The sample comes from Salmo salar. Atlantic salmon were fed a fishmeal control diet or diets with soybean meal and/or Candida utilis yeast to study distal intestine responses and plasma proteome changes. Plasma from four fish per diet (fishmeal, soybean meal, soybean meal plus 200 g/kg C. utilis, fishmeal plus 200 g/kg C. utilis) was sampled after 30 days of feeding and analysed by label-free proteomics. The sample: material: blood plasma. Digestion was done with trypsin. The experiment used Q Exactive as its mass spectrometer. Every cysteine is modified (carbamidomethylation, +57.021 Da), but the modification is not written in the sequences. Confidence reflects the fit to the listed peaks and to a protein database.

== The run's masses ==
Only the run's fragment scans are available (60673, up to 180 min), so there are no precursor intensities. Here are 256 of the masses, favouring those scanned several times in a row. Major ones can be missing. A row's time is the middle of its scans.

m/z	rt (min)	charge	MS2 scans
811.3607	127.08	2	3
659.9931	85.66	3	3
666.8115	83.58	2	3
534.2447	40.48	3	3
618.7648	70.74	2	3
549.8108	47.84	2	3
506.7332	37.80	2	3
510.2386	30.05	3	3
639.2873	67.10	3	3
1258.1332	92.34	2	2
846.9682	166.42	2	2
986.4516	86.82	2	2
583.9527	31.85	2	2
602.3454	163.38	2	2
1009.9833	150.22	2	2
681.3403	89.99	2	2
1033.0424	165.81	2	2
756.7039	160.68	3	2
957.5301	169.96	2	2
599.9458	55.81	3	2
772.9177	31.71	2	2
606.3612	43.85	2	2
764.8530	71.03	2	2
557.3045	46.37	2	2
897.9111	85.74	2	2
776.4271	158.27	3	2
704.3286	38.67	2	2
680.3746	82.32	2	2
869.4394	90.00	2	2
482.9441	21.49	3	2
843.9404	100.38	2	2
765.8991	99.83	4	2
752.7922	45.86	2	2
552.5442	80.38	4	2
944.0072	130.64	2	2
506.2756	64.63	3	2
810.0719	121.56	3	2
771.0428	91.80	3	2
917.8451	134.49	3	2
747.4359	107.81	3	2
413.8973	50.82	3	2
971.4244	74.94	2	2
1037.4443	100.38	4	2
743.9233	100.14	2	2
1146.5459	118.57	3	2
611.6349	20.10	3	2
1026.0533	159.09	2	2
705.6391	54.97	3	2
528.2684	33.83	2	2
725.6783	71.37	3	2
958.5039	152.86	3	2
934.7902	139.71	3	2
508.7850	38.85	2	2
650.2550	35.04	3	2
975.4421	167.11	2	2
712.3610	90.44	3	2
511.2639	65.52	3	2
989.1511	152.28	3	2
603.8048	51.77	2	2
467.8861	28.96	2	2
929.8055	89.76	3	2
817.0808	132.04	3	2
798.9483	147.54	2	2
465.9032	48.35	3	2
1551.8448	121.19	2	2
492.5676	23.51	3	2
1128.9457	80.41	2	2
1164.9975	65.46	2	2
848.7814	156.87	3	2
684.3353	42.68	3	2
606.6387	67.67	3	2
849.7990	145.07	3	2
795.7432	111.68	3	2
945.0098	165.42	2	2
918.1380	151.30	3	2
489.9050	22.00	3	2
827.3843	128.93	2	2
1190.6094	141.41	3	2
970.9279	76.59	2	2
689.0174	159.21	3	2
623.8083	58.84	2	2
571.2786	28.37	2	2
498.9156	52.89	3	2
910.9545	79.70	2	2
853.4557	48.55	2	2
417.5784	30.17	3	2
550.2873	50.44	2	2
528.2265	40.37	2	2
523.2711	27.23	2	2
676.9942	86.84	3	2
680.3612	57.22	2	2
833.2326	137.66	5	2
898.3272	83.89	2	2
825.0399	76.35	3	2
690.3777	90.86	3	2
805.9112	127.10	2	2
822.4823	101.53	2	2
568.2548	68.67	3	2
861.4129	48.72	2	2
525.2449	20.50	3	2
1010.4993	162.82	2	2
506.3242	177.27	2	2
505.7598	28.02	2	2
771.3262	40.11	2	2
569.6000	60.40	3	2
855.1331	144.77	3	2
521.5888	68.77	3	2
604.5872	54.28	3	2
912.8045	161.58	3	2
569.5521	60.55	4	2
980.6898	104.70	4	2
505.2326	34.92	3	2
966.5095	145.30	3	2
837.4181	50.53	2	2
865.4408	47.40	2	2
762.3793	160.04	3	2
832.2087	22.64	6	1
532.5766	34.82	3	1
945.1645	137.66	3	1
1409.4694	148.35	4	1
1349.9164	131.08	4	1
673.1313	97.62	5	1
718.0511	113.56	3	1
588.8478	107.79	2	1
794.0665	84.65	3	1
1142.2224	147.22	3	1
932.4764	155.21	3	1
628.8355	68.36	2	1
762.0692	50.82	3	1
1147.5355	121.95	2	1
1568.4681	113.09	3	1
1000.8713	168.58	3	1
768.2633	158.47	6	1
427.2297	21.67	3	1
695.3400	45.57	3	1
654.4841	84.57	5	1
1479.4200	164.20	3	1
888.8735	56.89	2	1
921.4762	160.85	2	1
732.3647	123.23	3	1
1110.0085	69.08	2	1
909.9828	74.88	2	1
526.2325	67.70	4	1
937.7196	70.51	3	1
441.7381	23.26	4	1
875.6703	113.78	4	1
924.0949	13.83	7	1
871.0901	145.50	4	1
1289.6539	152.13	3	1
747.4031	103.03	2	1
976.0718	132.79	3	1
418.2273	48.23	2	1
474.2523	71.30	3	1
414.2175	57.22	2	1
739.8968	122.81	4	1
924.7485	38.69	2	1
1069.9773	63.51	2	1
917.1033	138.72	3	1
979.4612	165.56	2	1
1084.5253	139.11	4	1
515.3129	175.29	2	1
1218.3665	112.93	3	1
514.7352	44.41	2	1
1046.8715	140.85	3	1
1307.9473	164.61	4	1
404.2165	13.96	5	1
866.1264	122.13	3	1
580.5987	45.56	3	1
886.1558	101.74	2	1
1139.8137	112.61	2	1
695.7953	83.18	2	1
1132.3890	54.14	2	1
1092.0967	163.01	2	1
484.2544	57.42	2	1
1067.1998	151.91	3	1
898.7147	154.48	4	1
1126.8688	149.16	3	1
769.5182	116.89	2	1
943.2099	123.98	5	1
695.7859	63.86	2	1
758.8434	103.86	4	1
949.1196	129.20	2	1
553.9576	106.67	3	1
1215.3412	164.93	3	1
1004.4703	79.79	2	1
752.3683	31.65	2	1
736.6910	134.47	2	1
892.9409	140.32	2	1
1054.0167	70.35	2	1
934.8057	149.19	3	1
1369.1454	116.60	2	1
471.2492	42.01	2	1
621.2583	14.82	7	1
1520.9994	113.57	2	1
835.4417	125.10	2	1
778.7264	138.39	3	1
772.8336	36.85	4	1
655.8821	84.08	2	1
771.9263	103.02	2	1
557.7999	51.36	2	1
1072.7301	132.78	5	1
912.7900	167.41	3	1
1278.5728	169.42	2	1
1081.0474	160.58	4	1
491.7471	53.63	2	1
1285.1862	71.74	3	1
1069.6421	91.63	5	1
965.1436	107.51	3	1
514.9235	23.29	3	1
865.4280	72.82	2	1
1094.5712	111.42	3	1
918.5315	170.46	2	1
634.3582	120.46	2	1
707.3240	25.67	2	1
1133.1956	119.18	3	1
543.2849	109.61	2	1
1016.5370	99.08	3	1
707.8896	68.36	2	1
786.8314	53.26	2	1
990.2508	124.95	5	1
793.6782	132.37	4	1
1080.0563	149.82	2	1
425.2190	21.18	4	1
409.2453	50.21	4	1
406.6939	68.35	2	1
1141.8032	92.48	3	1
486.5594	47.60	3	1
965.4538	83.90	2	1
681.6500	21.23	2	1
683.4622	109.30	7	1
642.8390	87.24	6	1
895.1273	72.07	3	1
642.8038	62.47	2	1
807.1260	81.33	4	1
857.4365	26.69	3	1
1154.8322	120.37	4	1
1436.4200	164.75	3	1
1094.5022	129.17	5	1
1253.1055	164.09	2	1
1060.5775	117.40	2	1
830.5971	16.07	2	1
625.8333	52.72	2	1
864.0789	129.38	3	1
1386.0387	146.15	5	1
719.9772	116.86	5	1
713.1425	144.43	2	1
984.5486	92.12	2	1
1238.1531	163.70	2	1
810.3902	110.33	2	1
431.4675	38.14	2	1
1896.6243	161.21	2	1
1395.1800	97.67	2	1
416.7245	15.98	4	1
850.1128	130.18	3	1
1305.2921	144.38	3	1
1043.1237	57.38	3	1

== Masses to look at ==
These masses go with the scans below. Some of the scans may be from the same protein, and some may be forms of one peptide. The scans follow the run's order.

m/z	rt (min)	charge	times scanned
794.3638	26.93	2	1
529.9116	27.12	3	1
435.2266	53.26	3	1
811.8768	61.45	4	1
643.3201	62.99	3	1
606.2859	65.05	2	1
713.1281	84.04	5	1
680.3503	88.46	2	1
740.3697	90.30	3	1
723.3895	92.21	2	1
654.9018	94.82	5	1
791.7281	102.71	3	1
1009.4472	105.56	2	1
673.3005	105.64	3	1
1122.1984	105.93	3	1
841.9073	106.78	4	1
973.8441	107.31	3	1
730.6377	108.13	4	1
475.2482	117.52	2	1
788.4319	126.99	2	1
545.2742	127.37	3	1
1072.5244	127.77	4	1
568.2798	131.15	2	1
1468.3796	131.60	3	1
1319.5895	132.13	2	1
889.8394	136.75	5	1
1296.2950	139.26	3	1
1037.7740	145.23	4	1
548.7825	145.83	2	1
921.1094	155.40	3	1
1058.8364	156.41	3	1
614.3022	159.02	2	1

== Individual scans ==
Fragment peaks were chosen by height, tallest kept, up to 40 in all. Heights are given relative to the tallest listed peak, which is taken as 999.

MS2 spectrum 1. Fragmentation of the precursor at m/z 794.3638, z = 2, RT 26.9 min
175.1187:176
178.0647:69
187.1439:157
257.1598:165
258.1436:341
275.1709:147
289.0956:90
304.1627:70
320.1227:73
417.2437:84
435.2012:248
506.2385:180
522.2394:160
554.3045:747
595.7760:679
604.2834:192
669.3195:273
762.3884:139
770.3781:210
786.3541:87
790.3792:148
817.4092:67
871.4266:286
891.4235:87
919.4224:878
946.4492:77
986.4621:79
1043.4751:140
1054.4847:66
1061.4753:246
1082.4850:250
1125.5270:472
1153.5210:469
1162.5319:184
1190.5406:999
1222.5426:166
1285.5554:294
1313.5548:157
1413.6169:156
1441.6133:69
Fragment matches: y2 +QK (275.1709) | y3 +C (435.2012) | y4 +A (506.2385) | b5 (604.2834) | b7 +SV (790.3792) | b8 +E (919.4224) | b9 +Y (1082.4850) | b10 +A (1153.5210) | b11 +C (1313.5548) | b12 +Q (1441.6133) | y2-H2O (257.1598) | y2-NH3 (258.1436) | a7 (762.3884) | a10 (1125.5270) | a11 (1285.5554) | a12 (1413.6169)
Assignment: FRNGESVEYACQK (0.99)
From: Complement factor H (cfhl5, A0ABM3CBB4)

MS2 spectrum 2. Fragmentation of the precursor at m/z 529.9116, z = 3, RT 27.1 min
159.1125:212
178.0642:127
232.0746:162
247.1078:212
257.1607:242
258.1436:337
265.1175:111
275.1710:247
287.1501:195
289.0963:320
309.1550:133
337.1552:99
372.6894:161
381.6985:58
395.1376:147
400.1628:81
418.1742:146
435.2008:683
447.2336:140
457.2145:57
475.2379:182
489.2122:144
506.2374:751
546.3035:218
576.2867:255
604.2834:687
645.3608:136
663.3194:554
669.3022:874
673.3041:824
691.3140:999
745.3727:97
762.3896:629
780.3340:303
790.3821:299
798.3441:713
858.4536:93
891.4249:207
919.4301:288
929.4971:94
The same neutral mass as scan 1, at another charge and at about the same time. Recurring here: that scan's b5, b7, b8, y2, y3 and y4.
Fragment matches: y2 +QK (275.1710) | y3 +C (435.2008) | y4 +A (506.2374) | y5 +Y (669.3022) | y6 +E (798.3441) | b4 (475.2379) | b5 +E (604.2834) | b6 +S (691.3140) | b7 +V (790.3821) | b8 +E (919.4301) | y2-H2O (257.1607) | y2-NH3 (258.1436) | y3-NH3 (418.1742) | y4-NH3 (489.2122) | y6-H2O (780.3340) | b2-NH3 (287.1501) | b6-H2O (673.3041) | b6-H2O(2+) (337.1552) | a5 (576.2867) | a6 (663.3194) | a7 (762.3896) | a8 (891.4249) | int(AC) (232.0746) | int(CQ) (289.0963) | int(YAC) (395.1376) | int(RNGE) (457.2145)
Assignment: FRNGESVEYACQK (0.99)
From: Complement factor H (cfhl5, A0ABM3CBB4)

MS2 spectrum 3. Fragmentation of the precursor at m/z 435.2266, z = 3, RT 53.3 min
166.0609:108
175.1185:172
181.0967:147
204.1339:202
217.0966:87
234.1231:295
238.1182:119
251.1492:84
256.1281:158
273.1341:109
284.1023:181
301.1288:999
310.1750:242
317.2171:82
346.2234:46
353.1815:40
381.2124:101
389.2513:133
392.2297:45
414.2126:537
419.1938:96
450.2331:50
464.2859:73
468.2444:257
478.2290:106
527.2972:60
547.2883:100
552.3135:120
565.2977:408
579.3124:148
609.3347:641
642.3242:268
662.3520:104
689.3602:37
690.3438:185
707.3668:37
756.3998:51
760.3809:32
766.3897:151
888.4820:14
Fragment matches: y2 +YK (310.1750) | y3 +A (381.2124) | y4 +S (468.2444) | y5 +P (565.2977) | y6 +P (662.3520) | b2 +YH (301.1288) | b3 +I (414.2126) | b4 +L (527.2972) | b5 +D (642.3242) | y4-H2O (450.2331) | y5-H2O (547.2883) | a2 (273.1341) | int(PSA-H2O) (238.1182) | int(HI) (251.1492) | int(PSA) (256.1281) | int(PPSA) (353.1815) | int(PSAY) (419.1938)
Assignment: YHILDPPSAYK (0.99)
From: Complement factor H (cfhl5, A0ABM3CBB4)

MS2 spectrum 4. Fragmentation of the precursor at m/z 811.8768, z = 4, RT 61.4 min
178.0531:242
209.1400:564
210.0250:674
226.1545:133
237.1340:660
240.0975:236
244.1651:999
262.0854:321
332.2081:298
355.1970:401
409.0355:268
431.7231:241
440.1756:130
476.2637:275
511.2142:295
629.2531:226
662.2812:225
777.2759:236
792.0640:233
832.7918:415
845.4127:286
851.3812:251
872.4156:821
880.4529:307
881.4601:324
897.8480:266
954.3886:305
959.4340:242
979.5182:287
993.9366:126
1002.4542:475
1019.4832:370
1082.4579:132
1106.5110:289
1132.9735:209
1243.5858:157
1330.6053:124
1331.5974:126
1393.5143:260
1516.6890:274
Fragment matches: y2 +PK (244.1651) | y5 +CEE (662.2812) | y7 +PI (872.4156) | y8 +F (1019.4832) | y9 +S (1106.5110) | y10 +H (1243.5858) | y11 +S (1330.6053) | y12 +W (1516.6890) | y14(2+) +GQ (851.3812) | y17(2+) +STN (1002.4542) | y18(2+) +C (1082.4579) | y19(2+) +T (1132.9735) | b2 +HV (237.1340) | b8 (880.4529) | b9 +V (979.5182) | y2-H2O (226.1545) | y3-H2O (355.1970) | y17-NH3(2+) (993.9366) | b3-H2O (332.2081) | b8-H2O(2+) (431.7231) | a2 (209.1400) | int(TC) (262.0854) | b8 M+1 (881.4601) | y11 M+1 (1331.5974)
Assignment: HVLKGESEVTCSTNGQWSHSFPICEEPK selected as M+1 (0.98)
From: Complement factor H (cfhl5, A0ABM3CBB4)

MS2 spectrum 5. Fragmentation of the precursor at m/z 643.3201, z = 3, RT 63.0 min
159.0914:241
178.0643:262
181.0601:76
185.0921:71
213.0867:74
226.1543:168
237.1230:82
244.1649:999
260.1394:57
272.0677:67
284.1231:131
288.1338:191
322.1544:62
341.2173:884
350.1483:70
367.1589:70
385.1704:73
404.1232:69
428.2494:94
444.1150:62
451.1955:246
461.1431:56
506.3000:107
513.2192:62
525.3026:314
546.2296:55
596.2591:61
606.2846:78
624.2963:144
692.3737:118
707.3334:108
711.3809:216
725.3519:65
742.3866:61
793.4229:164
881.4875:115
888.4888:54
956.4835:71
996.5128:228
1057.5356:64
Fragment matches: y2 +PK (244.1649) | y4 +YV (506.3000) | y5 +W (692.3737) | y6 +T (793.4229) | y7 +Y (956.4835) | y8 +T (1057.5356) | y2-H2O (226.1543) | b2-H2O (213.0867) | b6-H2O (624.2963) | b7-H2O (725.3519) | int(PGE) (284.1231) | int(PGET) (385.1704) | int(YTW) (451.1955) | imm W (159.0914)
Assignment: ETKPGETQTYTWYVPK (0.90)
From: ferroxidase (cp, A0A1S3KL83)

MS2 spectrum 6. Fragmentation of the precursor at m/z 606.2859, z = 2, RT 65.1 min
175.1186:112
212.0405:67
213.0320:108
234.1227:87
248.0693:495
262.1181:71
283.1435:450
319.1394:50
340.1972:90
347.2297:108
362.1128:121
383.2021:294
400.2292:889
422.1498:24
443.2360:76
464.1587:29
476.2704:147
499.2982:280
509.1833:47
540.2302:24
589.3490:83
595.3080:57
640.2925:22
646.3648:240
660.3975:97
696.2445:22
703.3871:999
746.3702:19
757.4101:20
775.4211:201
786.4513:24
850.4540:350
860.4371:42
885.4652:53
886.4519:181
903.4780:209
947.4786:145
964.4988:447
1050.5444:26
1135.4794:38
Fragment matches: y1 +R (175.1186) | y4 +PAG (400.2292) | y5 +V (499.2982) | y6 +F (646.3648) | y7 +G (703.3871) | y8 +F (850.4540) | y9 +N (964.4988) | b2 +SC (248.0693) | b3 +N (362.1128) | b4 +F (509.1833) | y4-NH3 (383.2021) | y9-NH3 (947.4786) | b6-NH3 (696.2445) | int(NF-CO) (234.1227) | int(NF) (262.1181) | int(NFG) (319.1394) | int(CNF) (422.1498)
Assignment: SCNFGFVPAGR (0.99)
From: Complement factor H (cfhl5, A0ABM3CBB4)

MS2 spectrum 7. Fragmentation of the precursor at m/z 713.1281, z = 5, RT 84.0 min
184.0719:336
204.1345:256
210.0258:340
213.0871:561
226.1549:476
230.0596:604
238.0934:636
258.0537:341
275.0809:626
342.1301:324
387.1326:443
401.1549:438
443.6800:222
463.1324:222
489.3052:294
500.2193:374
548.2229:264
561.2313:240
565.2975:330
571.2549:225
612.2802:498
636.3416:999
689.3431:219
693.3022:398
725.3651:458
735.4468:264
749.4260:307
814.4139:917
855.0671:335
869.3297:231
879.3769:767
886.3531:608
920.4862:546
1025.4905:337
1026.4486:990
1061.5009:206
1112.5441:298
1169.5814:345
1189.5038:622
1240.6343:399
Fragment matches: y5 (489.3052) | y7 +VF (735.4468) | y10 +DDF (1112.5441) | y11 +G (1169.5814) | y12 +A (1240.6343) | y13(2+) +H (689.3431) | y19(2+) (1025.4905) | y24(3+) (855.0671) | b2 +CN (275.0809) | b4 +PK (500.2193) | b7 +PCE (886.3531) | b7(2+) (443.6800) | b2-NH3 (258.0537) | b7-NH3 (869.3297) | int(PDE) (342.1301) | int(PCE) (387.1326) | int(PKPCE) (612.2802) | int(PKPCEL) (725.3651)
Assignment: CNPKPCELPDETAN(+0.98)GHYSIHAGDDFVFGATIK (0.75)
From: Complement factor H (cfhl5, A0ABM3CBB4), if the peptide is right

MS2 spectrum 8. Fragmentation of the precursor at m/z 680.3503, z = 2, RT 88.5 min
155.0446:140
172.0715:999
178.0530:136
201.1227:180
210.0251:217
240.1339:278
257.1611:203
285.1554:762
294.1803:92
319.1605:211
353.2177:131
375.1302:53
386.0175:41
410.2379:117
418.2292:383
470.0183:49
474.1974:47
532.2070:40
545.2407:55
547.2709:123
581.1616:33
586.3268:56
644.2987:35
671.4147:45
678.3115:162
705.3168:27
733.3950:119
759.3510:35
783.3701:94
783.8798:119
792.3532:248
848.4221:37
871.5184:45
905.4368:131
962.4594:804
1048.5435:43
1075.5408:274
Fragment matches: y3 +GDK (319.1605) | y4 +V (418.2292) | y5 +E (547.2709) | y6 +M (678.3115) | y7 +N (792.3532) | y8 +L (905.4368) | y9 +G (962.4594) | y10 +L (1075.5408) | b2 +GN (172.0715) | b3 +L (285.1554) | b2-NH3 (155.0446) | a3 (257.1611) | int(NME) (375.1302) | int(NMEV) (474.1974)
Assignment: GNLLGLNMEVGDK (0.99)
From: ferroxidase (cp, A0A1S3KL83)

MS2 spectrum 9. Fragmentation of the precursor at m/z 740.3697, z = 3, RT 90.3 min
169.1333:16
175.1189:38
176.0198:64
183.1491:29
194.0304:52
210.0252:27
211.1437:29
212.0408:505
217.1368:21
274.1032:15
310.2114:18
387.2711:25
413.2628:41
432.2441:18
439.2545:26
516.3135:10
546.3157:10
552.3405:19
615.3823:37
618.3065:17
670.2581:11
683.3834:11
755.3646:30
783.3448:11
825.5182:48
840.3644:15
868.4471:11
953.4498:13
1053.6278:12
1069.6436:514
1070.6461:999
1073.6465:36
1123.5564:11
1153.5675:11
Fragment matches: y4 (432.2441) | y6 +AD (618.3065) | y7 +H (755.3646) | y8 +I (868.4471) | y11 +GPM (1153.5675) | b3 +SAD (274.1032) | b6 +MQH (670.2581) | b7 +L (783.3448) | b8 +G (840.3644) | b9 +I (953.4498) | b11 +LG (1123.5564)
Assignment: SADMQHLGILGPMIHADIGDK (0.90)
From: ferroxidase (cp, A0A1S3KL83)

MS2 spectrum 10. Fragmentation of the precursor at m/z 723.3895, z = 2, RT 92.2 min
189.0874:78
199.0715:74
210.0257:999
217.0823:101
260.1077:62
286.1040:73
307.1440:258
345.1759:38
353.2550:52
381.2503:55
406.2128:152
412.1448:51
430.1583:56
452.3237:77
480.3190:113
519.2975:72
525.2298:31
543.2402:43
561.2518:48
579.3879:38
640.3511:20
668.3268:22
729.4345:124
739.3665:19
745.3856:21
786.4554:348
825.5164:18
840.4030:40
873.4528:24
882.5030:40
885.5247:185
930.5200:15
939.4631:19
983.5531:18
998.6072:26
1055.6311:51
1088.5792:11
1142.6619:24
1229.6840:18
Fragment matches: y2 +CK (307.1440) | y3 +V (406.2128) | y4 +L (519.2975) | y6 +PL (729.4345) | y7 +G (786.4554) | y8 +V (885.5247) | y9 +L (998.6072) | y10 +G (1055.6311) | y11 +S (1142.6619) | y12 +S (1229.6840) | b2 +DT (217.0823) | b6 (561.2518) | b2-H2O (199.0715) | b3-H2O (286.1040) | b5-H2O (430.1583) | b6-H2O (543.2402) | a2 (189.0874) | int(VC) (260.1077) | int(SSGL) (345.1759) | int(GPLL) (381.2503)
Assignment: DTSSGLVGPLLVCK (0.99)
From: ferroxidase (cp, A0A1S3KL83)

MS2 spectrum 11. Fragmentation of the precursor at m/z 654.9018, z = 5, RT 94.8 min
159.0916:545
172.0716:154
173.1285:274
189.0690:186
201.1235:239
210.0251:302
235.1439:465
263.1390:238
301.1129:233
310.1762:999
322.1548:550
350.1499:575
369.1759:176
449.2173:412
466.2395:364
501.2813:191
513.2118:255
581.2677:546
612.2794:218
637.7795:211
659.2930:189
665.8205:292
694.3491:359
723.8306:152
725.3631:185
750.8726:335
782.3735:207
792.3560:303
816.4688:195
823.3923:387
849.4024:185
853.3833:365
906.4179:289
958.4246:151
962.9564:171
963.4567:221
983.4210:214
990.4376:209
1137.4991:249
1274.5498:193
Fragment matches: y2 +YK (310.1762) | y5 +SFD (659.2930) | y7 +GH (853.3833) | y8 +H (990.4376) | y9 +F (1137.4991) | y10 +H (1274.5498) | y10(2+) (637.7795) | y12(2+) +TA (723.8306) | y13(2+) +H (792.3560) | y15(2+) +DI (906.4179) | y16(2+) +I (962.9564) | b2 +VY (263.1390) | b3 +W (449.2173) | b4 +Y (612.2794) | b5 +L (725.3631) | a2 (235.1439) | int(GN) (172.0716) | int(MG) (189.0690) | int(GNE) (301.1129) | int(YW-CO) (322.1548) | int(YW) (350.1499) | int(YWY) (513.2118) | imm W (159.0916) | y16(2+) M+1 (963.4567)
Assignment: VYWYLMGMGNEIDIHTAHFHGHSFDYK selected as M+2 (0.95)
From: ferroxidase (cp, A0A1S3KL83)

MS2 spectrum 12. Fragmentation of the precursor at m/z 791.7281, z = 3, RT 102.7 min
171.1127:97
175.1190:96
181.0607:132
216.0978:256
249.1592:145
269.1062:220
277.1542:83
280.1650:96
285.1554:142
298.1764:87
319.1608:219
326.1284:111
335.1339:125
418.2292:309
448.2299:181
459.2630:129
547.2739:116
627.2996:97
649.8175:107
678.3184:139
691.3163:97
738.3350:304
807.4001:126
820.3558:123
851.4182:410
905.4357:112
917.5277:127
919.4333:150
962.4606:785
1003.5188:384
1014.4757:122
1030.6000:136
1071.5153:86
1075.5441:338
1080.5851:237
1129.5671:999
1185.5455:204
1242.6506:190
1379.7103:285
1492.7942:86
Relative to scan 8, this peptide measures about 1013.48 Da heavier. Recurring here: that scan's y3, y4, y5, y6, y8, y9 and y10. Shifted by that mass: scan 8's b2 to 1185.5455 (b11 here).
Fragment matches: y3 +GDK (319.1608) | y4 +V (418.2292) | y5 +E (547.2739) | y6 +M (678.3184) | y8 +LN (905.4357) | y9 +G (962.4606) | y10 +L (1075.5441) | b2 +MH (269.1062) | b3 +G (326.1284) | b7 (738.3350) | b8 +L (851.4182) | b9 +Y (1014.4757) | b11 +GN (1185.5455) | b12(2+) +L (649.8175) | int(GI) (171.1127) | int(LY-CO) (249.1592) | int(LY) (277.1542) | int(GIN) (285.1554) | int(YGN) (335.1339)
Assignment: MHGINGQLYGNLLGLNMEVGDK (0.99)
From: ferroxidase (cp, A0A1S3KL83)
Another precursor seems to contribute: SQPTVLQQIHLPIVEQDICR (3+, m/z 792.09): y1 (175.1190) | b2 (216.0978) | y3 (448.2299) | y5 (691.3163) | y6 (820.3558) | y7 (919.4333) | y9 (1129.5671) | y10 (1242.6506) | y11 (1379.7103) | y12 (1492.7942)

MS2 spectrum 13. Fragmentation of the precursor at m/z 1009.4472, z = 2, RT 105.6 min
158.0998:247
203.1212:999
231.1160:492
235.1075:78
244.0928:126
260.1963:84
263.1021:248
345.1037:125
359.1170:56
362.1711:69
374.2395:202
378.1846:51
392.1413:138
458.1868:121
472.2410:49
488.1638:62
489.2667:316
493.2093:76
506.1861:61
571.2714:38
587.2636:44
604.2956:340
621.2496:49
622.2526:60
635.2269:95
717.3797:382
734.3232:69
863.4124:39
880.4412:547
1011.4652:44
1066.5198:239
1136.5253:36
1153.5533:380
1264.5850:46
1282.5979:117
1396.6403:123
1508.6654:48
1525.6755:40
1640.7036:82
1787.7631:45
Fragment matches: y2 +IK (260.1963) | y3 +N (374.2395) | y4 +D (489.2667) | y5 +D (604.2956) | y6 +L (717.3797) | y7 +Y (880.4412) | y8 +W (1066.5198) | y9 +S (1153.5533) | y10 +E (1282.5979) | y11 +N (1396.6403) | y12 +E (1525.6755) | y13 +D (1640.7036) | y14 +F (1787.7631) | b2 +MV (231.1160) | b3 +F (378.1846) | b4 +D (493.2093) | b5 +E (622.2526) | y4-NH3 (472.2410) | y5-NH3 (587.2636) | y7-NH3 (863.4124) | y9-NH3 (1136.5253) | y10-H2O (1264.5850) | y12-NH3 (1508.6654) | a2 (203.1212) | int(FD-CO) (235.1075) | int(EN) (244.0928) | int(FD) (263.1021) | int(DDN) (345.1037) | int(DEN) (359.1170) | int(VFD) (362.1711) | int(LDDN) (458.1868) | int(DENE) (488.1638) | int(FDEN) (506.1861)
Assignment: MVFDENESWYLDDNIK (0.99)
From: ferroxidase (cp, A0A1S3KL83)

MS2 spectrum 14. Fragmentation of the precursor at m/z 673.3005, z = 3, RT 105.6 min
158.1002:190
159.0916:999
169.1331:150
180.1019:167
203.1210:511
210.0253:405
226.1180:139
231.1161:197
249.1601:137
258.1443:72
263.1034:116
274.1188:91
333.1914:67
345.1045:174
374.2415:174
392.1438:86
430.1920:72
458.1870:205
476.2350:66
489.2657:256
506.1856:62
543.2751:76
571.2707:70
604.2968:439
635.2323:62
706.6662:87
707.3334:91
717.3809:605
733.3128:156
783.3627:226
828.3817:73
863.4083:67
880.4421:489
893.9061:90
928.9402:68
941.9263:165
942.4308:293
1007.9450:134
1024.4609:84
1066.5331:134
Same neutral mass as scan 13, in a different charge state and at about the same time. Recurring here: scan 13's b2, y3, y4, y5, y6, y7 and y8.
Fragment matches: y3 +NIK (374.2415) | y4 +D (489.2657) | y5 +D (604.2968) | y6 +L (717.3809) | y7 +Y (880.4421) | y8 +W (1066.5331) | b2 +MV (231.1161) | y7-NH3 (863.4083) | a2 (203.1210) | int(FD) (263.1034) | int(SW) (274.1188) | int(DDN) (345.1045) | int(FDE) (392.1438) | int(LDDN) (458.1870) | imm W (159.0916)
Assignment: MVFDENESWYLDDNIK (0.90)
From: ferroxidase (cp, A0A1S3KL83)

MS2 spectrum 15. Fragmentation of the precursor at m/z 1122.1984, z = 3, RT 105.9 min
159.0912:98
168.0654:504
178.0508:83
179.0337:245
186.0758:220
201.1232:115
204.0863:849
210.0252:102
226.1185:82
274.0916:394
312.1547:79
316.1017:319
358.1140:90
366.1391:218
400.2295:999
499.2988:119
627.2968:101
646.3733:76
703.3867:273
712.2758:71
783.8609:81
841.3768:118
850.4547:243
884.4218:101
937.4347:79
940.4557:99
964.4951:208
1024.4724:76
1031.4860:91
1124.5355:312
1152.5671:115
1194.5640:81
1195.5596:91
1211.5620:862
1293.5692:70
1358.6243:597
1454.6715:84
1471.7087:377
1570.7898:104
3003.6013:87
Compared with scan 6, the neutral mass is about 2153.02 Da heavier. Shared peaks include scan 6's y4, y5, y6, y7, y8 and y9.
Fragment matches: y4 (400.2295) | y5 +V (499.2988) | y6 +F (646.3733) | y7 +G (703.3867) | y8 +F (850.4547) | y9 +N (964.4951) | y10 +C (1124.5355) | y11 +S (1211.5620) | y12 +F (1358.6243) | y13 +L (1471.7087) | y14 +V (1570.7898) | b2 +VT (201.1232) | b9 (1031.4860) | b10 +Y (1194.5640) | b13(2+) +KED (783.8609) | b14(2+) +D (841.3768) | y13-NH3 (1454.6715) | b3-H2O (312.1547) | b6-H2O (627.2968) | b8-H2O (884.4218) | int(PAG) (226.1185) | b10 M+1 (1195.5596)
Assignment: VTEESVKEEYKEDDIVLFSCNFGFVPAGR (0.90)
From: Complement factor H (cfhl5, A0ABM3CBB4)

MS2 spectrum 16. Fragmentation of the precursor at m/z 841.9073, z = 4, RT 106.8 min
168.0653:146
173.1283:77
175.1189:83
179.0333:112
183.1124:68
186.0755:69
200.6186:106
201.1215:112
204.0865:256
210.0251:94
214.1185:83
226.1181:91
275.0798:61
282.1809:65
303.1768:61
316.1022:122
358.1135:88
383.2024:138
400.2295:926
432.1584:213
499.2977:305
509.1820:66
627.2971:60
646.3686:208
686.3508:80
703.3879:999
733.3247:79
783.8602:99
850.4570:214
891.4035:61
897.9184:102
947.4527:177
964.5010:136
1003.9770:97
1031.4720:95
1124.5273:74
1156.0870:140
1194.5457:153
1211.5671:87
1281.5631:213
The same neutral mass as scan 15, at another charge. Shared peaks include that scan's y4, y5, y6, y7, y8, y9, y10 and y11.
Fragment matches: y1 +R (175.1189) | y3 +AG (303.1768) | y4 +P (400.2295) | y4(2+) (200.6186) | y5 +V (499.2977) | y6 +F (646.3686) | y7 +G (703.3879) | y8 +F (850.4570) | y9 +N (964.5010) | y10 +C (1124.5273) | y11 +S (1211.5671) | b2 +VT (201.1215) | b10 (1194.5457) | b13(2+) +KED (783.8602) | b15(2+) +DI (897.9184) | b16(2+) +V (947.4527) | y4-NH3 (383.2024) | b2-H2O (183.1124) | b6-H2O (627.2971) | a2 (173.1283) | int(PAG) (226.1181) | int(CN) (275.0798) | int(FSCN) (509.1820)
Assignment: VTEESVKEEYKEDDIVLFSCNFGFVPAGR (0.99)
From: Complement factor H (cfhl5, A0ABM3CBB4)

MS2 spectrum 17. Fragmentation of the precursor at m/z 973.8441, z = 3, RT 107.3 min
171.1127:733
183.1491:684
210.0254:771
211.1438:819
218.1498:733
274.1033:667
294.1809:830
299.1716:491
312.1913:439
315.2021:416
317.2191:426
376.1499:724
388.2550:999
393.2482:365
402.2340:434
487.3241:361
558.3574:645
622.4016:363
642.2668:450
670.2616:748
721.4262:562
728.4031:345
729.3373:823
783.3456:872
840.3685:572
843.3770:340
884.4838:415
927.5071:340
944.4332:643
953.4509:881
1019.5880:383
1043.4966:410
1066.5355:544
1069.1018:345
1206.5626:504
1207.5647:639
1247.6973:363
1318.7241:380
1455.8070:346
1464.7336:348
Against scan 9, this peptide measures about 700.42 Da heavier. The peaks in common include scan 9's b3, b6, b7, b8 and b9. Moved by the same mass: scan 9's y6 to 1318.7241 (y12 here), y7 to 1455.8070 (y13 here).
Fragment matches: y2 +FK (294.1809) | y3 +V (393.2482) | y9 (1019.5880) | y11 +DI (1247.6973) | y12 +A (1318.7241) | y13 +H (1455.8070) | y13(2+) (728.4031) | y17(2+) (927.5071) | y20(2+) +GIL (1069.1018) | b3 +SAD (274.1033) | b6 +MQH (670.2616) | b7 +L (783.3456) | b8 +G (840.3685) | b9 +I (953.4509) | b10 +L (1066.5355) | b14 (1464.7336) | a6 (642.2668)
Assignment: SADMQHLGILGPMIHADIGDKVNIVFK (0.90)
From: ferroxidase (cp, A0A1S3KL83)

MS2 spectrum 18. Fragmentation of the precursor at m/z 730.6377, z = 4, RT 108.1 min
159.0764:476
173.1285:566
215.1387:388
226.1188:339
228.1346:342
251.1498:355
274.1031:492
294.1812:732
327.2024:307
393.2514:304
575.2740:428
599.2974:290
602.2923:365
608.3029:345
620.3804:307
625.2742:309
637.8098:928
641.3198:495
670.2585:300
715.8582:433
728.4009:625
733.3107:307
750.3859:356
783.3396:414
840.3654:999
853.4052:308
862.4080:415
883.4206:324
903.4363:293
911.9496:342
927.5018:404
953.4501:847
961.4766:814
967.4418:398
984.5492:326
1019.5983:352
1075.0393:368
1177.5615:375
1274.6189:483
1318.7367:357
Same neutral mass as scan 17, in a different charge state. The peaks in common include scan 17's b7, b8, b9, y2, y3, y12, y13(2+) and y17(2+).
Fragment matches: y2 +FK (294.1812) | y3 +V (393.2514) | y5 +NI (620.3804) | y12 (1318.7367) | y13(2+) +H (728.4009) | y17(2+) (927.5018) | b2 +SA (159.0764) | b3 +D (274.1031) | b6 +MQH (670.2585) | b7 +L (783.3396) | b8 +G (840.3654) | b9 +I (953.4501) | b12-NH3(2+) (602.2923) | int(VNI) (327.2024)
Assignment: SADMQHLGILGPMIHADIGDKVNIVFK (0.99)
From: ferroxidase (cp, A0A1S3KL83)

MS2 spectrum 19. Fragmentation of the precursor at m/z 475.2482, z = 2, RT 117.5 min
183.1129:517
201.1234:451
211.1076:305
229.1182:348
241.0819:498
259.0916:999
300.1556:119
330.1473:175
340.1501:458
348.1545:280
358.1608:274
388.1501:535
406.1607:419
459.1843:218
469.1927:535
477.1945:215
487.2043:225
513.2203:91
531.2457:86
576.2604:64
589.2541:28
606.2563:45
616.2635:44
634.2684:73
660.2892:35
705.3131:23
Fragment matches: b2 +EV (229.1182) | b3 +E (358.1608) | b4 +E (487.2043) | b5 +F (634.2684) | b6 +A (705.3131) | b2-H2O (211.1076) | b3-H2O (340.1501) | b4-H2O (469.1927) | b5-H2O (616.2635) | a2 (201.1234) | int(EFA-H2O) (330.1473) | int(EFA) (348.1545) | int(EEF-H2O) (388.1501) | int(EEF) (406.1607) | int(EEFA) (477.1945)
Assignment: EVEEFALL (0.98)
From: ferroxidase (cp, A0A1S3KL83)

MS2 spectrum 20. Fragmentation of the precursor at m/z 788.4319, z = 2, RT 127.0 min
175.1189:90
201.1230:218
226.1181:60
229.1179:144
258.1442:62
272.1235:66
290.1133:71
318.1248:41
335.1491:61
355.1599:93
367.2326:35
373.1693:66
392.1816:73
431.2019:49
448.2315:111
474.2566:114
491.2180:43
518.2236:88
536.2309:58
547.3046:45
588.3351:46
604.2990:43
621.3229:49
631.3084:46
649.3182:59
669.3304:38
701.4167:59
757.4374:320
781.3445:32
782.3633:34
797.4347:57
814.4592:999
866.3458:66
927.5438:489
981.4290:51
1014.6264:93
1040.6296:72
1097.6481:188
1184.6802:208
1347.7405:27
Fragment matches: y1 +R (175.1189) | y2 +C (335.1491) | y3 +I (448.2315) | y4 +V (547.3046) | y6 +PL (757.4374) | y7 +G (814.4592) | y8 +I (927.5438) | y9 +L (1040.6296) | y10 +G (1097.6481) | y11 +S (1184.6802) | y12 +Y (1347.7405) | b2 +DL (229.1179) | b3 +Y (392.1816) | b5 +SG (536.2309) | b6 +L (649.3182) | y2-NH3 (318.1248) | y3-NH3 (431.2019) | y7-NH3 (797.4347) | b5-H2O (518.2236) | b6-H2O (631.3084) | a2 (201.1230) | a6 (621.3229) | int(SGL) (258.1442) | int(GPLV) (367.2326)
Assignment: DLYSGLIGPLVICR (0.99)
From: ferroxidase (cp, A0A1S3KL83)

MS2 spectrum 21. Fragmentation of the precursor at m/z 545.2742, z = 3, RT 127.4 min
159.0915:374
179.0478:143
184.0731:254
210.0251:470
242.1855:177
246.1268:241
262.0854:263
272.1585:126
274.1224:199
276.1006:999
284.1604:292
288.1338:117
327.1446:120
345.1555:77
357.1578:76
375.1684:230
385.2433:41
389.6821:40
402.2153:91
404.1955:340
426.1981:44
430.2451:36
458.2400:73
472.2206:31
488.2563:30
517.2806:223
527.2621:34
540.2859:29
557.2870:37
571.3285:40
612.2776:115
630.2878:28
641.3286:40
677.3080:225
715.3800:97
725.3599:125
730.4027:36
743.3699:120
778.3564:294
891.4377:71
Fragment matches: y1 +C (179.0478) | y2 +P (276.1006) | y3 +K (404.1955) | y4 +L (517.2806) | y5 +C (677.3080) | y6 +T (778.3564) | y6(2+) (389.6821) | y7 +I (891.4377) | b4 (472.2206) | b6 +TG (630.2878) | b7 +L (743.3699) | b6-H2O (612.2776) | b7-H2O (725.3599) | a7 (715.3800) | int(LK) (242.1855) | int(CL-CO) (246.1268) | int(TC) (262.0854) | int(TGL) (272.1585) | int(CL) (274.1224) | int(WT) (288.1338) | int(WTG-H2O) (327.1446) | int(WTG) (345.1555) | int(ITC-H2O) (357.1578) | int(ITC) (375.1684) | int(TGLI) (385.2433) | int(CLK) (402.2153) | int(GIWT) (458.2400) | int(LITC) (488.2563) | imm W (159.0915)
Assignment: DGIWTGLITCLKPC (0.99)
From: Complement factor H (cfhl5, A0ABM3CBB4)

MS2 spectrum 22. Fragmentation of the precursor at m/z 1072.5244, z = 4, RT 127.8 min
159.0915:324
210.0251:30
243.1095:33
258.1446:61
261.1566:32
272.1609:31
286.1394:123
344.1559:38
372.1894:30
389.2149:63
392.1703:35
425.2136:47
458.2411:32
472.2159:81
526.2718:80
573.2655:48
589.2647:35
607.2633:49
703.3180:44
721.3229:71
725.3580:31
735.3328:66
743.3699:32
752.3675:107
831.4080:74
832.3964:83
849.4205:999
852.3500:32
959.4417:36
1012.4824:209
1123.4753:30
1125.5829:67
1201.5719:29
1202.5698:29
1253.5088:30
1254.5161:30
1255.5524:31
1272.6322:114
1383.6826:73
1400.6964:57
Fragment matches: y2 +NK (261.1566) | y3 +Q (389.2149) | y4 +H (526.2718) | y6 +PE (752.3675) | y7 +P (849.4205) | y7(2+) (425.2136) | y8 +Y (1012.4824) | y10 +FL (1272.6322) | y11 +Q (1400.6964) | b4 (458.2411) | y3-NH3 (372.1894) | y6-NH3 (735.3328) | y7-H2O (831.4080) | y7-NH3 (832.3964) | y11-NH3 (1383.6826) | int(QN) (243.1095) | int(TGL) (272.1609) | int(NTQ) (344.1559) | int(PPEHQN) (703.3180) | imm W (159.0915)
Assignment: GIWTGLITCLKPCTVDEQLMNTQNIQFLYPPEHQNK (0.90)
From: Complement factor H (cfhl5, A0ABM3CBB4)

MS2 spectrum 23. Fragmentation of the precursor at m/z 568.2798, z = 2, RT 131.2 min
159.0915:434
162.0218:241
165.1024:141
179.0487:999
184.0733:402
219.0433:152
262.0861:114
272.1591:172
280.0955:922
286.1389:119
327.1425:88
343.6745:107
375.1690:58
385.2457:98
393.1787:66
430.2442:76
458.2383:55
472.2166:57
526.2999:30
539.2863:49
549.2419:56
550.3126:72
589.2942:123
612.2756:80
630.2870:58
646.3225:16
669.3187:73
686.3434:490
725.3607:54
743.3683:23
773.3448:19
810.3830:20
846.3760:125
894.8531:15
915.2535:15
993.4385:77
Compared with scan 21, this peptide measures about 498.26 Da lighter. The peaks in common include scan 21's b4, b6, b7 and y1. Moved by the same mass: that scan's y6 to 280.0955 (y2 here), y7 to 393.1787 (y3 here).
Fragment matches: y1 +C (179.0487) | y2 +T (280.0955) | y3 +I (393.1787) | b3 +DGI (286.1389) | b4 +W (472.2166) | b6 +TG (630.2870) | b7 +L (743.3683) | y2-H2O (262.0861) | y3-H2O (375.1690) | y6-H2O (646.3225) | b6-H2O (612.2756) | b7-H2O (725.3607) | int(TGL) (272.1591) | int(TGLI) (385.2457) | int(GIWT) (458.2383) | imm W (159.0915)
Assignment: DGIWTGLITC (0.99)
From: Complement factor H (cfhl5, A0ABM3CBB4)

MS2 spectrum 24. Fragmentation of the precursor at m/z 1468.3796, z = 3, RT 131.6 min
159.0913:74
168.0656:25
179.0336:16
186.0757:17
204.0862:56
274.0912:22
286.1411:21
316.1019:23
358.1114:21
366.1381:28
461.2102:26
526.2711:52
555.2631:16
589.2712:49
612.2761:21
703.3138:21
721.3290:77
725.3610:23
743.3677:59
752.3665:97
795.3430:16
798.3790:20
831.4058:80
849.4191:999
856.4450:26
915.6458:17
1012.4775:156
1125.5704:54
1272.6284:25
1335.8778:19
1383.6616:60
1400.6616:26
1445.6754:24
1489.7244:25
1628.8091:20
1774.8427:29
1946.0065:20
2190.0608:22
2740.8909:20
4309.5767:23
Relative to scan 22, this peptide measures about 116.05 Da heavier. Shared peaks include scan 22's y4, y6, y7, y8 and y10.
Fragment matches: y4 (526.2711) | y6 +PE (752.3665) | y7 +P (849.4191) | y8 +Y (1012.4775) | y9 +L (1125.5704) | y10 +F (1272.6284) | y13 +N(+0.98)IQ (1628.8091) | b3 +DGI (286.1411) | b7 (743.3677) | b8 +I (856.4450) | b25(2+) (1445.6754) | y7-H2O (831.4058) | y11-NH3 (1383.6616) | b5-H2O (555.2631) | b6-H2O (612.2761) | b7-H2O (725.3610) | int(PPEH) (461.2102) | int(PPEHQ) (589.2712) | int(PPEHQN) (703.3138) | imm W (159.0913)
Assignment: DGIWTGLITCLKPCTVDEQLMNTQN(+0.98)IQFLYPPEHQNK (0.70); DGIWTGLITCLKPCTVDEQLMNTQNIQFLYPPEHQNK selected as M+1 (0.05); DGIWTGLITCLKPCTVDEQLMN(+0.98)TQNIQFLYPPEHQNK (0.05)
The 1 Da shift has two readings: isotope or deamidation.
From: Complement factor H (cfhl5, A0ABM3CBB4)

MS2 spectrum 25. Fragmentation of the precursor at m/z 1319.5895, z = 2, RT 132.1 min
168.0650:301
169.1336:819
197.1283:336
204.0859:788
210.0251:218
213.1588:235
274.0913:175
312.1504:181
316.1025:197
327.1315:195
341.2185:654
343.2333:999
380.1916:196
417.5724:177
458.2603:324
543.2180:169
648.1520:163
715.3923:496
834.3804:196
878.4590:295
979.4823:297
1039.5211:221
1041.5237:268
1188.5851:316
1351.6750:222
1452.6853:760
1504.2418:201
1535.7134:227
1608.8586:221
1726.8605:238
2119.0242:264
Fragment matches: y3 +PVK (343.2333) | y4 +D (458.2603) | y7 +SAV (715.3923) | y8 +Y (878.4590) | y9 +Y (1041.5237) | y10 +F (1188.5851) | y11 +Y (1351.6750) | y12 +T (1452.6853) | b4 (327.1315)
Assignment: DGGPVADDADCITYFYYSAVDPVK (0.90)
From: ferroxidase (cp, A0A1S3KL83)

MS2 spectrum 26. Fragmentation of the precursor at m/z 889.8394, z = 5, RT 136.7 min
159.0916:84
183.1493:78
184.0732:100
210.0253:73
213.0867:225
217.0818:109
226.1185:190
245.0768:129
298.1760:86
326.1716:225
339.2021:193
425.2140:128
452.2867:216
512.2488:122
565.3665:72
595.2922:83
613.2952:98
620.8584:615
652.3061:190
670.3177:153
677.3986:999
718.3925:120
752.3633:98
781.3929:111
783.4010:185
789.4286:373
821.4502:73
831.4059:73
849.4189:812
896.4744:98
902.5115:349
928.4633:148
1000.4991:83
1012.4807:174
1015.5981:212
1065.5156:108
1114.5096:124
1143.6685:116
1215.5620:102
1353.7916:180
Fragment matches: none made
Assignment: no peptide assigned

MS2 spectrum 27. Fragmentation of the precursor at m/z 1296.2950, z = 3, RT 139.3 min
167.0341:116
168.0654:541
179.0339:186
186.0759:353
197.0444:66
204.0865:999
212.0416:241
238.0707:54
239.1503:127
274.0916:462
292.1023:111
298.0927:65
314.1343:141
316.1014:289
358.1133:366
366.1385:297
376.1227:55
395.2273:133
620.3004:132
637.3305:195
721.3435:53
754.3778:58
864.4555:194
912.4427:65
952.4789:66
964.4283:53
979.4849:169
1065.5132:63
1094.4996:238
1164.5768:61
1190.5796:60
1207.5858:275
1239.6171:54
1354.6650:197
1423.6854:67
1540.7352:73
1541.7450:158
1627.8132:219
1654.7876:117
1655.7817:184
Fragment matches: y3 +FTK (395.2273) | y5 +NQ (637.3305) | y7 +NI (864.4555) | y8 +D (979.4849) | y9 +D (1094.4996) | y10 +L (1207.5858) | y11 +F (1354.6650) | y12 +W (1540.7352) | b16(2+) (952.4789) | y5-NH3 (620.3004) | y10-NH3 (1190.5796) | b2-H2O (239.1503) | b18-NH3(2+) (1065.5132)
Assignment: QKNVN(+0.98)KEFHMLATVFDENLSWFLDDNINQFTK (0.35); QKN(+0.98)VNKEFHMLATVFDENLSWFLDDNINQFTK (0.30); QKNVNKEFHMLATVFDEN(+0.98)LSWFLDDNINQFTK (0.20)
From: ferroxidase (cp, A0A1S3KL83)

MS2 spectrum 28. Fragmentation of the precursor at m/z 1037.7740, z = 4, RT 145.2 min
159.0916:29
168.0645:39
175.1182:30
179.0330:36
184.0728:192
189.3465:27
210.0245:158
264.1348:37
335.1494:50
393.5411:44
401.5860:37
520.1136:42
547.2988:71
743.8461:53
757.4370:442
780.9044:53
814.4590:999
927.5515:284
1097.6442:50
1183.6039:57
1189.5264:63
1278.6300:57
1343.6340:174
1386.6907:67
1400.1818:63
Fragment matches: y1 +R (175.1182) | y2 +C (335.1494) | y4 +VI (547.2988) | y6 +PL (757.4370) | y7 +G (814.4590) | y8 +I (927.5515) | y10 +GL (1097.6442) | b11 (1189.5264) | b25(2+) (1343.6340) | b26(2+) +L (1400.1818)
Assignment: TAGPTDKQETCSVGAYYSTVNVIKDLYSGLIGPLVICR selected as M+2 (0.65); TAGPTDKQETCSVGAYYSTVN(+0.98)VIKDLYSGLIGPLVICR selected as M+1 (0.20)
The 1 Da shift has two readings: isotope or deamidation.
From: ferroxidase (cp, A0A1S3KL83)

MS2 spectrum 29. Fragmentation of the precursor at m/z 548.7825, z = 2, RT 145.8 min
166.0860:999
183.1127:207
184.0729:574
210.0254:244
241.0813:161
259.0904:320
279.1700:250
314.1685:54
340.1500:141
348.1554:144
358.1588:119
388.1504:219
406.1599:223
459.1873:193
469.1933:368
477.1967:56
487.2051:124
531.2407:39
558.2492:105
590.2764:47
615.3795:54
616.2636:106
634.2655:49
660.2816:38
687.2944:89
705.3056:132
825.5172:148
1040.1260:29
Against scan 19, the neutral mass is about 147.07 Da heavier. Recurring here: that scan's b3, b4, b5 and b6.
Fragment matches: y1 +F (166.0860) | y2 +L (279.1700) | b3 +EVE (358.1588) | b4 +E (487.2051) | b5 +F (634.2655) | b6 +A (705.3056) | b3-H2O (340.1500) | b4-H2O (469.1933) | b5-H2O (616.2636) | b6-H2O (687.2944) | int(EE-H2O) (241.0813) | int(EE) (259.0904) | int(EFA) (348.1554) | int(EEF-H2O) (388.1504) | int(EEF) (406.1599) | int(EEFA) (477.1967)
Assignment: EVEEFALLF (0.98)
From: ferroxidase (cp, A0A1S3KL83)

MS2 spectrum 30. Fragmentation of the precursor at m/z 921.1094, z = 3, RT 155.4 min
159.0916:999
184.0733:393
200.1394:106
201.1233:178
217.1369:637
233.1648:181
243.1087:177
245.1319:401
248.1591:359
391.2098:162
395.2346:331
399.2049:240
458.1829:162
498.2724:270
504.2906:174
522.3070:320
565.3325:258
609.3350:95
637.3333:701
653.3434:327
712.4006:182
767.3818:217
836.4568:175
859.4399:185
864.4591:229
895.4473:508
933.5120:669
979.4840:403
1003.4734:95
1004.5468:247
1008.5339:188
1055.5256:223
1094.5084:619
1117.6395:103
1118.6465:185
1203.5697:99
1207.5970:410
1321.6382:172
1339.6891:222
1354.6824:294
Fragment matches: y2 +TK (248.1591) | y3 +F (395.2346) | y5 +NQ (637.3333) | y7 +NI (864.4591) | y8 +D (979.4840) | y9 +D (1094.5084) | y10 +L (1207.5970) | y11 +F (1354.6824) | b2 +ML (245.1319) | b4-H2O (399.2049) | b5-H2O (498.2724) | b9-H2O (1003.4734) | b11-H2O (1203.5697) | a2 (217.1369) | int(TV) (201.1233) | int(NQ) (243.1087) | imm W (159.0916)
Assignment: MLATVFDENLSWFLDDNINQFTK (0.90)
From: ferroxidase (cp, A0A1S3KL83)

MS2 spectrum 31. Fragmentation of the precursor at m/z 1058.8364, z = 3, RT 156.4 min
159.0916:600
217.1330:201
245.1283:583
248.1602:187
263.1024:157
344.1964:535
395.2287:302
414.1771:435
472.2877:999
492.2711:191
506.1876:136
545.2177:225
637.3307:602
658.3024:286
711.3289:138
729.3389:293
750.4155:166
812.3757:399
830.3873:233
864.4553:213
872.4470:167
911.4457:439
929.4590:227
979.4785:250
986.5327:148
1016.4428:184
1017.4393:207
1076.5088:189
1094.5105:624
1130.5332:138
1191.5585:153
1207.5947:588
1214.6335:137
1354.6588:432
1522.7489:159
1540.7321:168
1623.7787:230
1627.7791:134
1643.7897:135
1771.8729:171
Relative to scan 30, the neutral mass is about 413.18 Da heavier. Shared peaks include scan 30's y2, y3, y5, y7, y8, y9, y10 and y11. Moved by the same mass: that scan's b2 to 658.3024 (b5 here).
Fragment matches: y2 +TK (248.1602) | y3 +F (395.2287) | y5 +NQ (637.3307) | y6 +I (750.4155) | y7 +N (864.4553) | y8 +D (979.4785) | y9 +D (1094.5105) | y10 +L (1207.5947) | y11 +F (1354.6588) | y12 +W (1540.7321) | y13 +S (1627.7791) | b3 +EFH (414.1771) | b4 +M (545.2177) | b5 +L (658.3024) | b6 +A (729.3389) | b7 +T (830.3873) | b8 +V (929.4590) | b10 +FD (1191.5585) | b6-H2O (711.3289) | b7-H2O (812.3757) | b8-H2O (911.4457) | int(FD) (263.1024) | int(FDEN) (506.1876) | imm W (159.0916)
Assignment: EFHMLATVFDENLSWFLDDNINQFTK (0.99)
From: ferroxidase (cp, A0A1S3KL83)

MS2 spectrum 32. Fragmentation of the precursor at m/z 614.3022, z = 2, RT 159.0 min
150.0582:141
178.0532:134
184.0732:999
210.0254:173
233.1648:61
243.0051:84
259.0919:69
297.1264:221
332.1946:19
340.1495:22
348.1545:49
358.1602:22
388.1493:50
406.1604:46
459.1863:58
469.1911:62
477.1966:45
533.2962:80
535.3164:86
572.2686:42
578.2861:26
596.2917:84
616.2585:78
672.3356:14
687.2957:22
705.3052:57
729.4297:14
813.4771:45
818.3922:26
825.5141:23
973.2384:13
Relative to scan 29, the neutral mass is about 131.04 Da heavier. Recurring here: scan 29's b3 and b6. Shifted by that mass: scan 29's y1 to 297.1264 (y2 here).
Fragment matches: y1 +M (150.0582) | y2 +F (297.1264) | b3 +EVE (358.1602) | b6 +EFA (705.3052) | b7 +L (818.3922) | b3-H2O (340.1495) | b4-H2O (469.1911) | b5-H2O (616.2585) | b6-H2O (687.2957) | int(FAL) (332.1946) | int(EFA) (348.1545) | int(EEF-H2O) (388.1493) | int(EEF) (406.1604) | int(EEFA) (477.1966)
Assignment: EVEEFALLFM (0.99)
From: ferroxidase (cp, A0A1S3KL83)

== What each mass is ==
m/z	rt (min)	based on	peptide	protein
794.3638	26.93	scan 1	FRNGESVEYACQK	cfhl5
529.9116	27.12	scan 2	FRNGESVEYACQK	cfhl5
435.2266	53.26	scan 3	YHILDPPSAYK	cfhl5
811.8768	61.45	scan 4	HVLKGESEVTCSTNGQWSHSFPICEEPK selected as M+1	cfhl5
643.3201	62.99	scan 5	ETKPGETQTYTWYVPK	ferroxidase (A0A1S3KL83)
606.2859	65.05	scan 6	SCNFGFVPAGR	cfhl5
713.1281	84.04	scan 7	CNPKPCELPDETAN(+0.98)GHYSIHAGDDFVFGATIK (uncertain)	cfhl5, if the peptide is right
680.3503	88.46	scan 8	GNLLGLNMEVGDK	ferroxidase (A0A1S3KL83)
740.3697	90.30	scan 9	SADMQHLGILGPMIHADIGDK	ferroxidase (A0A1S3KL83)
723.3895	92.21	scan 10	DTSSGLVGPLLVCK	ferroxidase (A0A1S3KL83)
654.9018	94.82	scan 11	VYWYLMGMGNEIDIHTAHFHGHSFDYK selected as M+2	ferroxidase (A0A1S3KL83)
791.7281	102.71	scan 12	MHGINGQLYGNLLGLNMEVGDK	ferroxidase (A0A1S3KL83)
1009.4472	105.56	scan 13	MVFDENESWYLDDNIK	ferroxidase (A0A1S3KL83)
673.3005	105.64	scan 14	MVFDENESWYLDDNIK	ferroxidase (A0A1S3KL83)
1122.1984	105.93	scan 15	VTEESVKEEYKEDDIVLFSCNFGFVPAGR	cfhl5
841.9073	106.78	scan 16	VTEESVKEEYKEDDIVLFSCNFGFVPAGR	cfhl5
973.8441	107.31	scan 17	SADMQHLGILGPMIHADIGDKVNIVFK	ferroxidase (A0A1S3KL83)
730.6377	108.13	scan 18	SADMQHLGILGPMIHADIGDKVNIVFK	ferroxidase (A0A1S3KL83)
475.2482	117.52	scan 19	EVEEFALL	ferroxidase (A0A1S3KL83)
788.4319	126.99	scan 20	DLYSGLIGPLVICR	ferroxidase (A0A1S3KL83)
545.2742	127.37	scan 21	DGIWTGLITCLKPC	cfhl5
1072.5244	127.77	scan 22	GIWTGLITCLKPCTVDEQLMNTQNIQFLYPPEHQNK	cfhl5
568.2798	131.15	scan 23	DGIWTGLITC	cfhl5
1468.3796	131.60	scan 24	DGIWTGLITCLKPCTVDEQLMNTQN(+0.98)IQFLYPPEHQNK (uncertain)	cfhl5
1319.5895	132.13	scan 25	DGGPVADDADCITYFYYSAVDPVK	ferroxidase (A0A1S3KL83)
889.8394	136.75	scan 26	unknown	-
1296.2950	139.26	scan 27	QKNVN(+0.98)KEFHMLATVFDENLSWFLDDNINQFTK (uncertain)	ferroxidase (A0A1S3KL83)
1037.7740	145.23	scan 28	TAGPTDKQETCSVGAYYSTVNVIKDLYSGLIGPLVICR selected as M+2 (uncertain)	ferroxidase (A0A1S3KL83)
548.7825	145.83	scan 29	EVEEFALLF	ferroxidase (A0A1S3KL83)
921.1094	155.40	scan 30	MLATVFDENLSWFLDDNINQFTK	ferroxidase (A0A1S3KL83)
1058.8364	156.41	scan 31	EFHMLATVFDENLSWFLDDNINQFTK	ferroxidase (A0A1S3KL83)
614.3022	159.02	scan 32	EVEEFALLFM	ferroxidase (A0A1S3KL83)

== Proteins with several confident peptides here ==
- Scans 1, 2, 3, 4, 6, 15, 16, 21, 22, 23 and 24: 9 peptides of Complement factor H (cfhl5, A0ABM3CBB4). These scans cover residues 52-80, 262-289, 311-334 and 338-374 of its 415 residues. Scan 7 may belong here too.
- Scans 5, 8, 9, 10, 11, 12, 13, 14, 17, 18, 19, 20, 25, 27, 28, 29, 30, 31 and 32: 17 peptides of ferroxidase (cp, A0A1S3KL83). These scans cover residues 579-616, 625-656, 853-879, 902-955, 967-991 and 1013-1061 of its 1122 residues.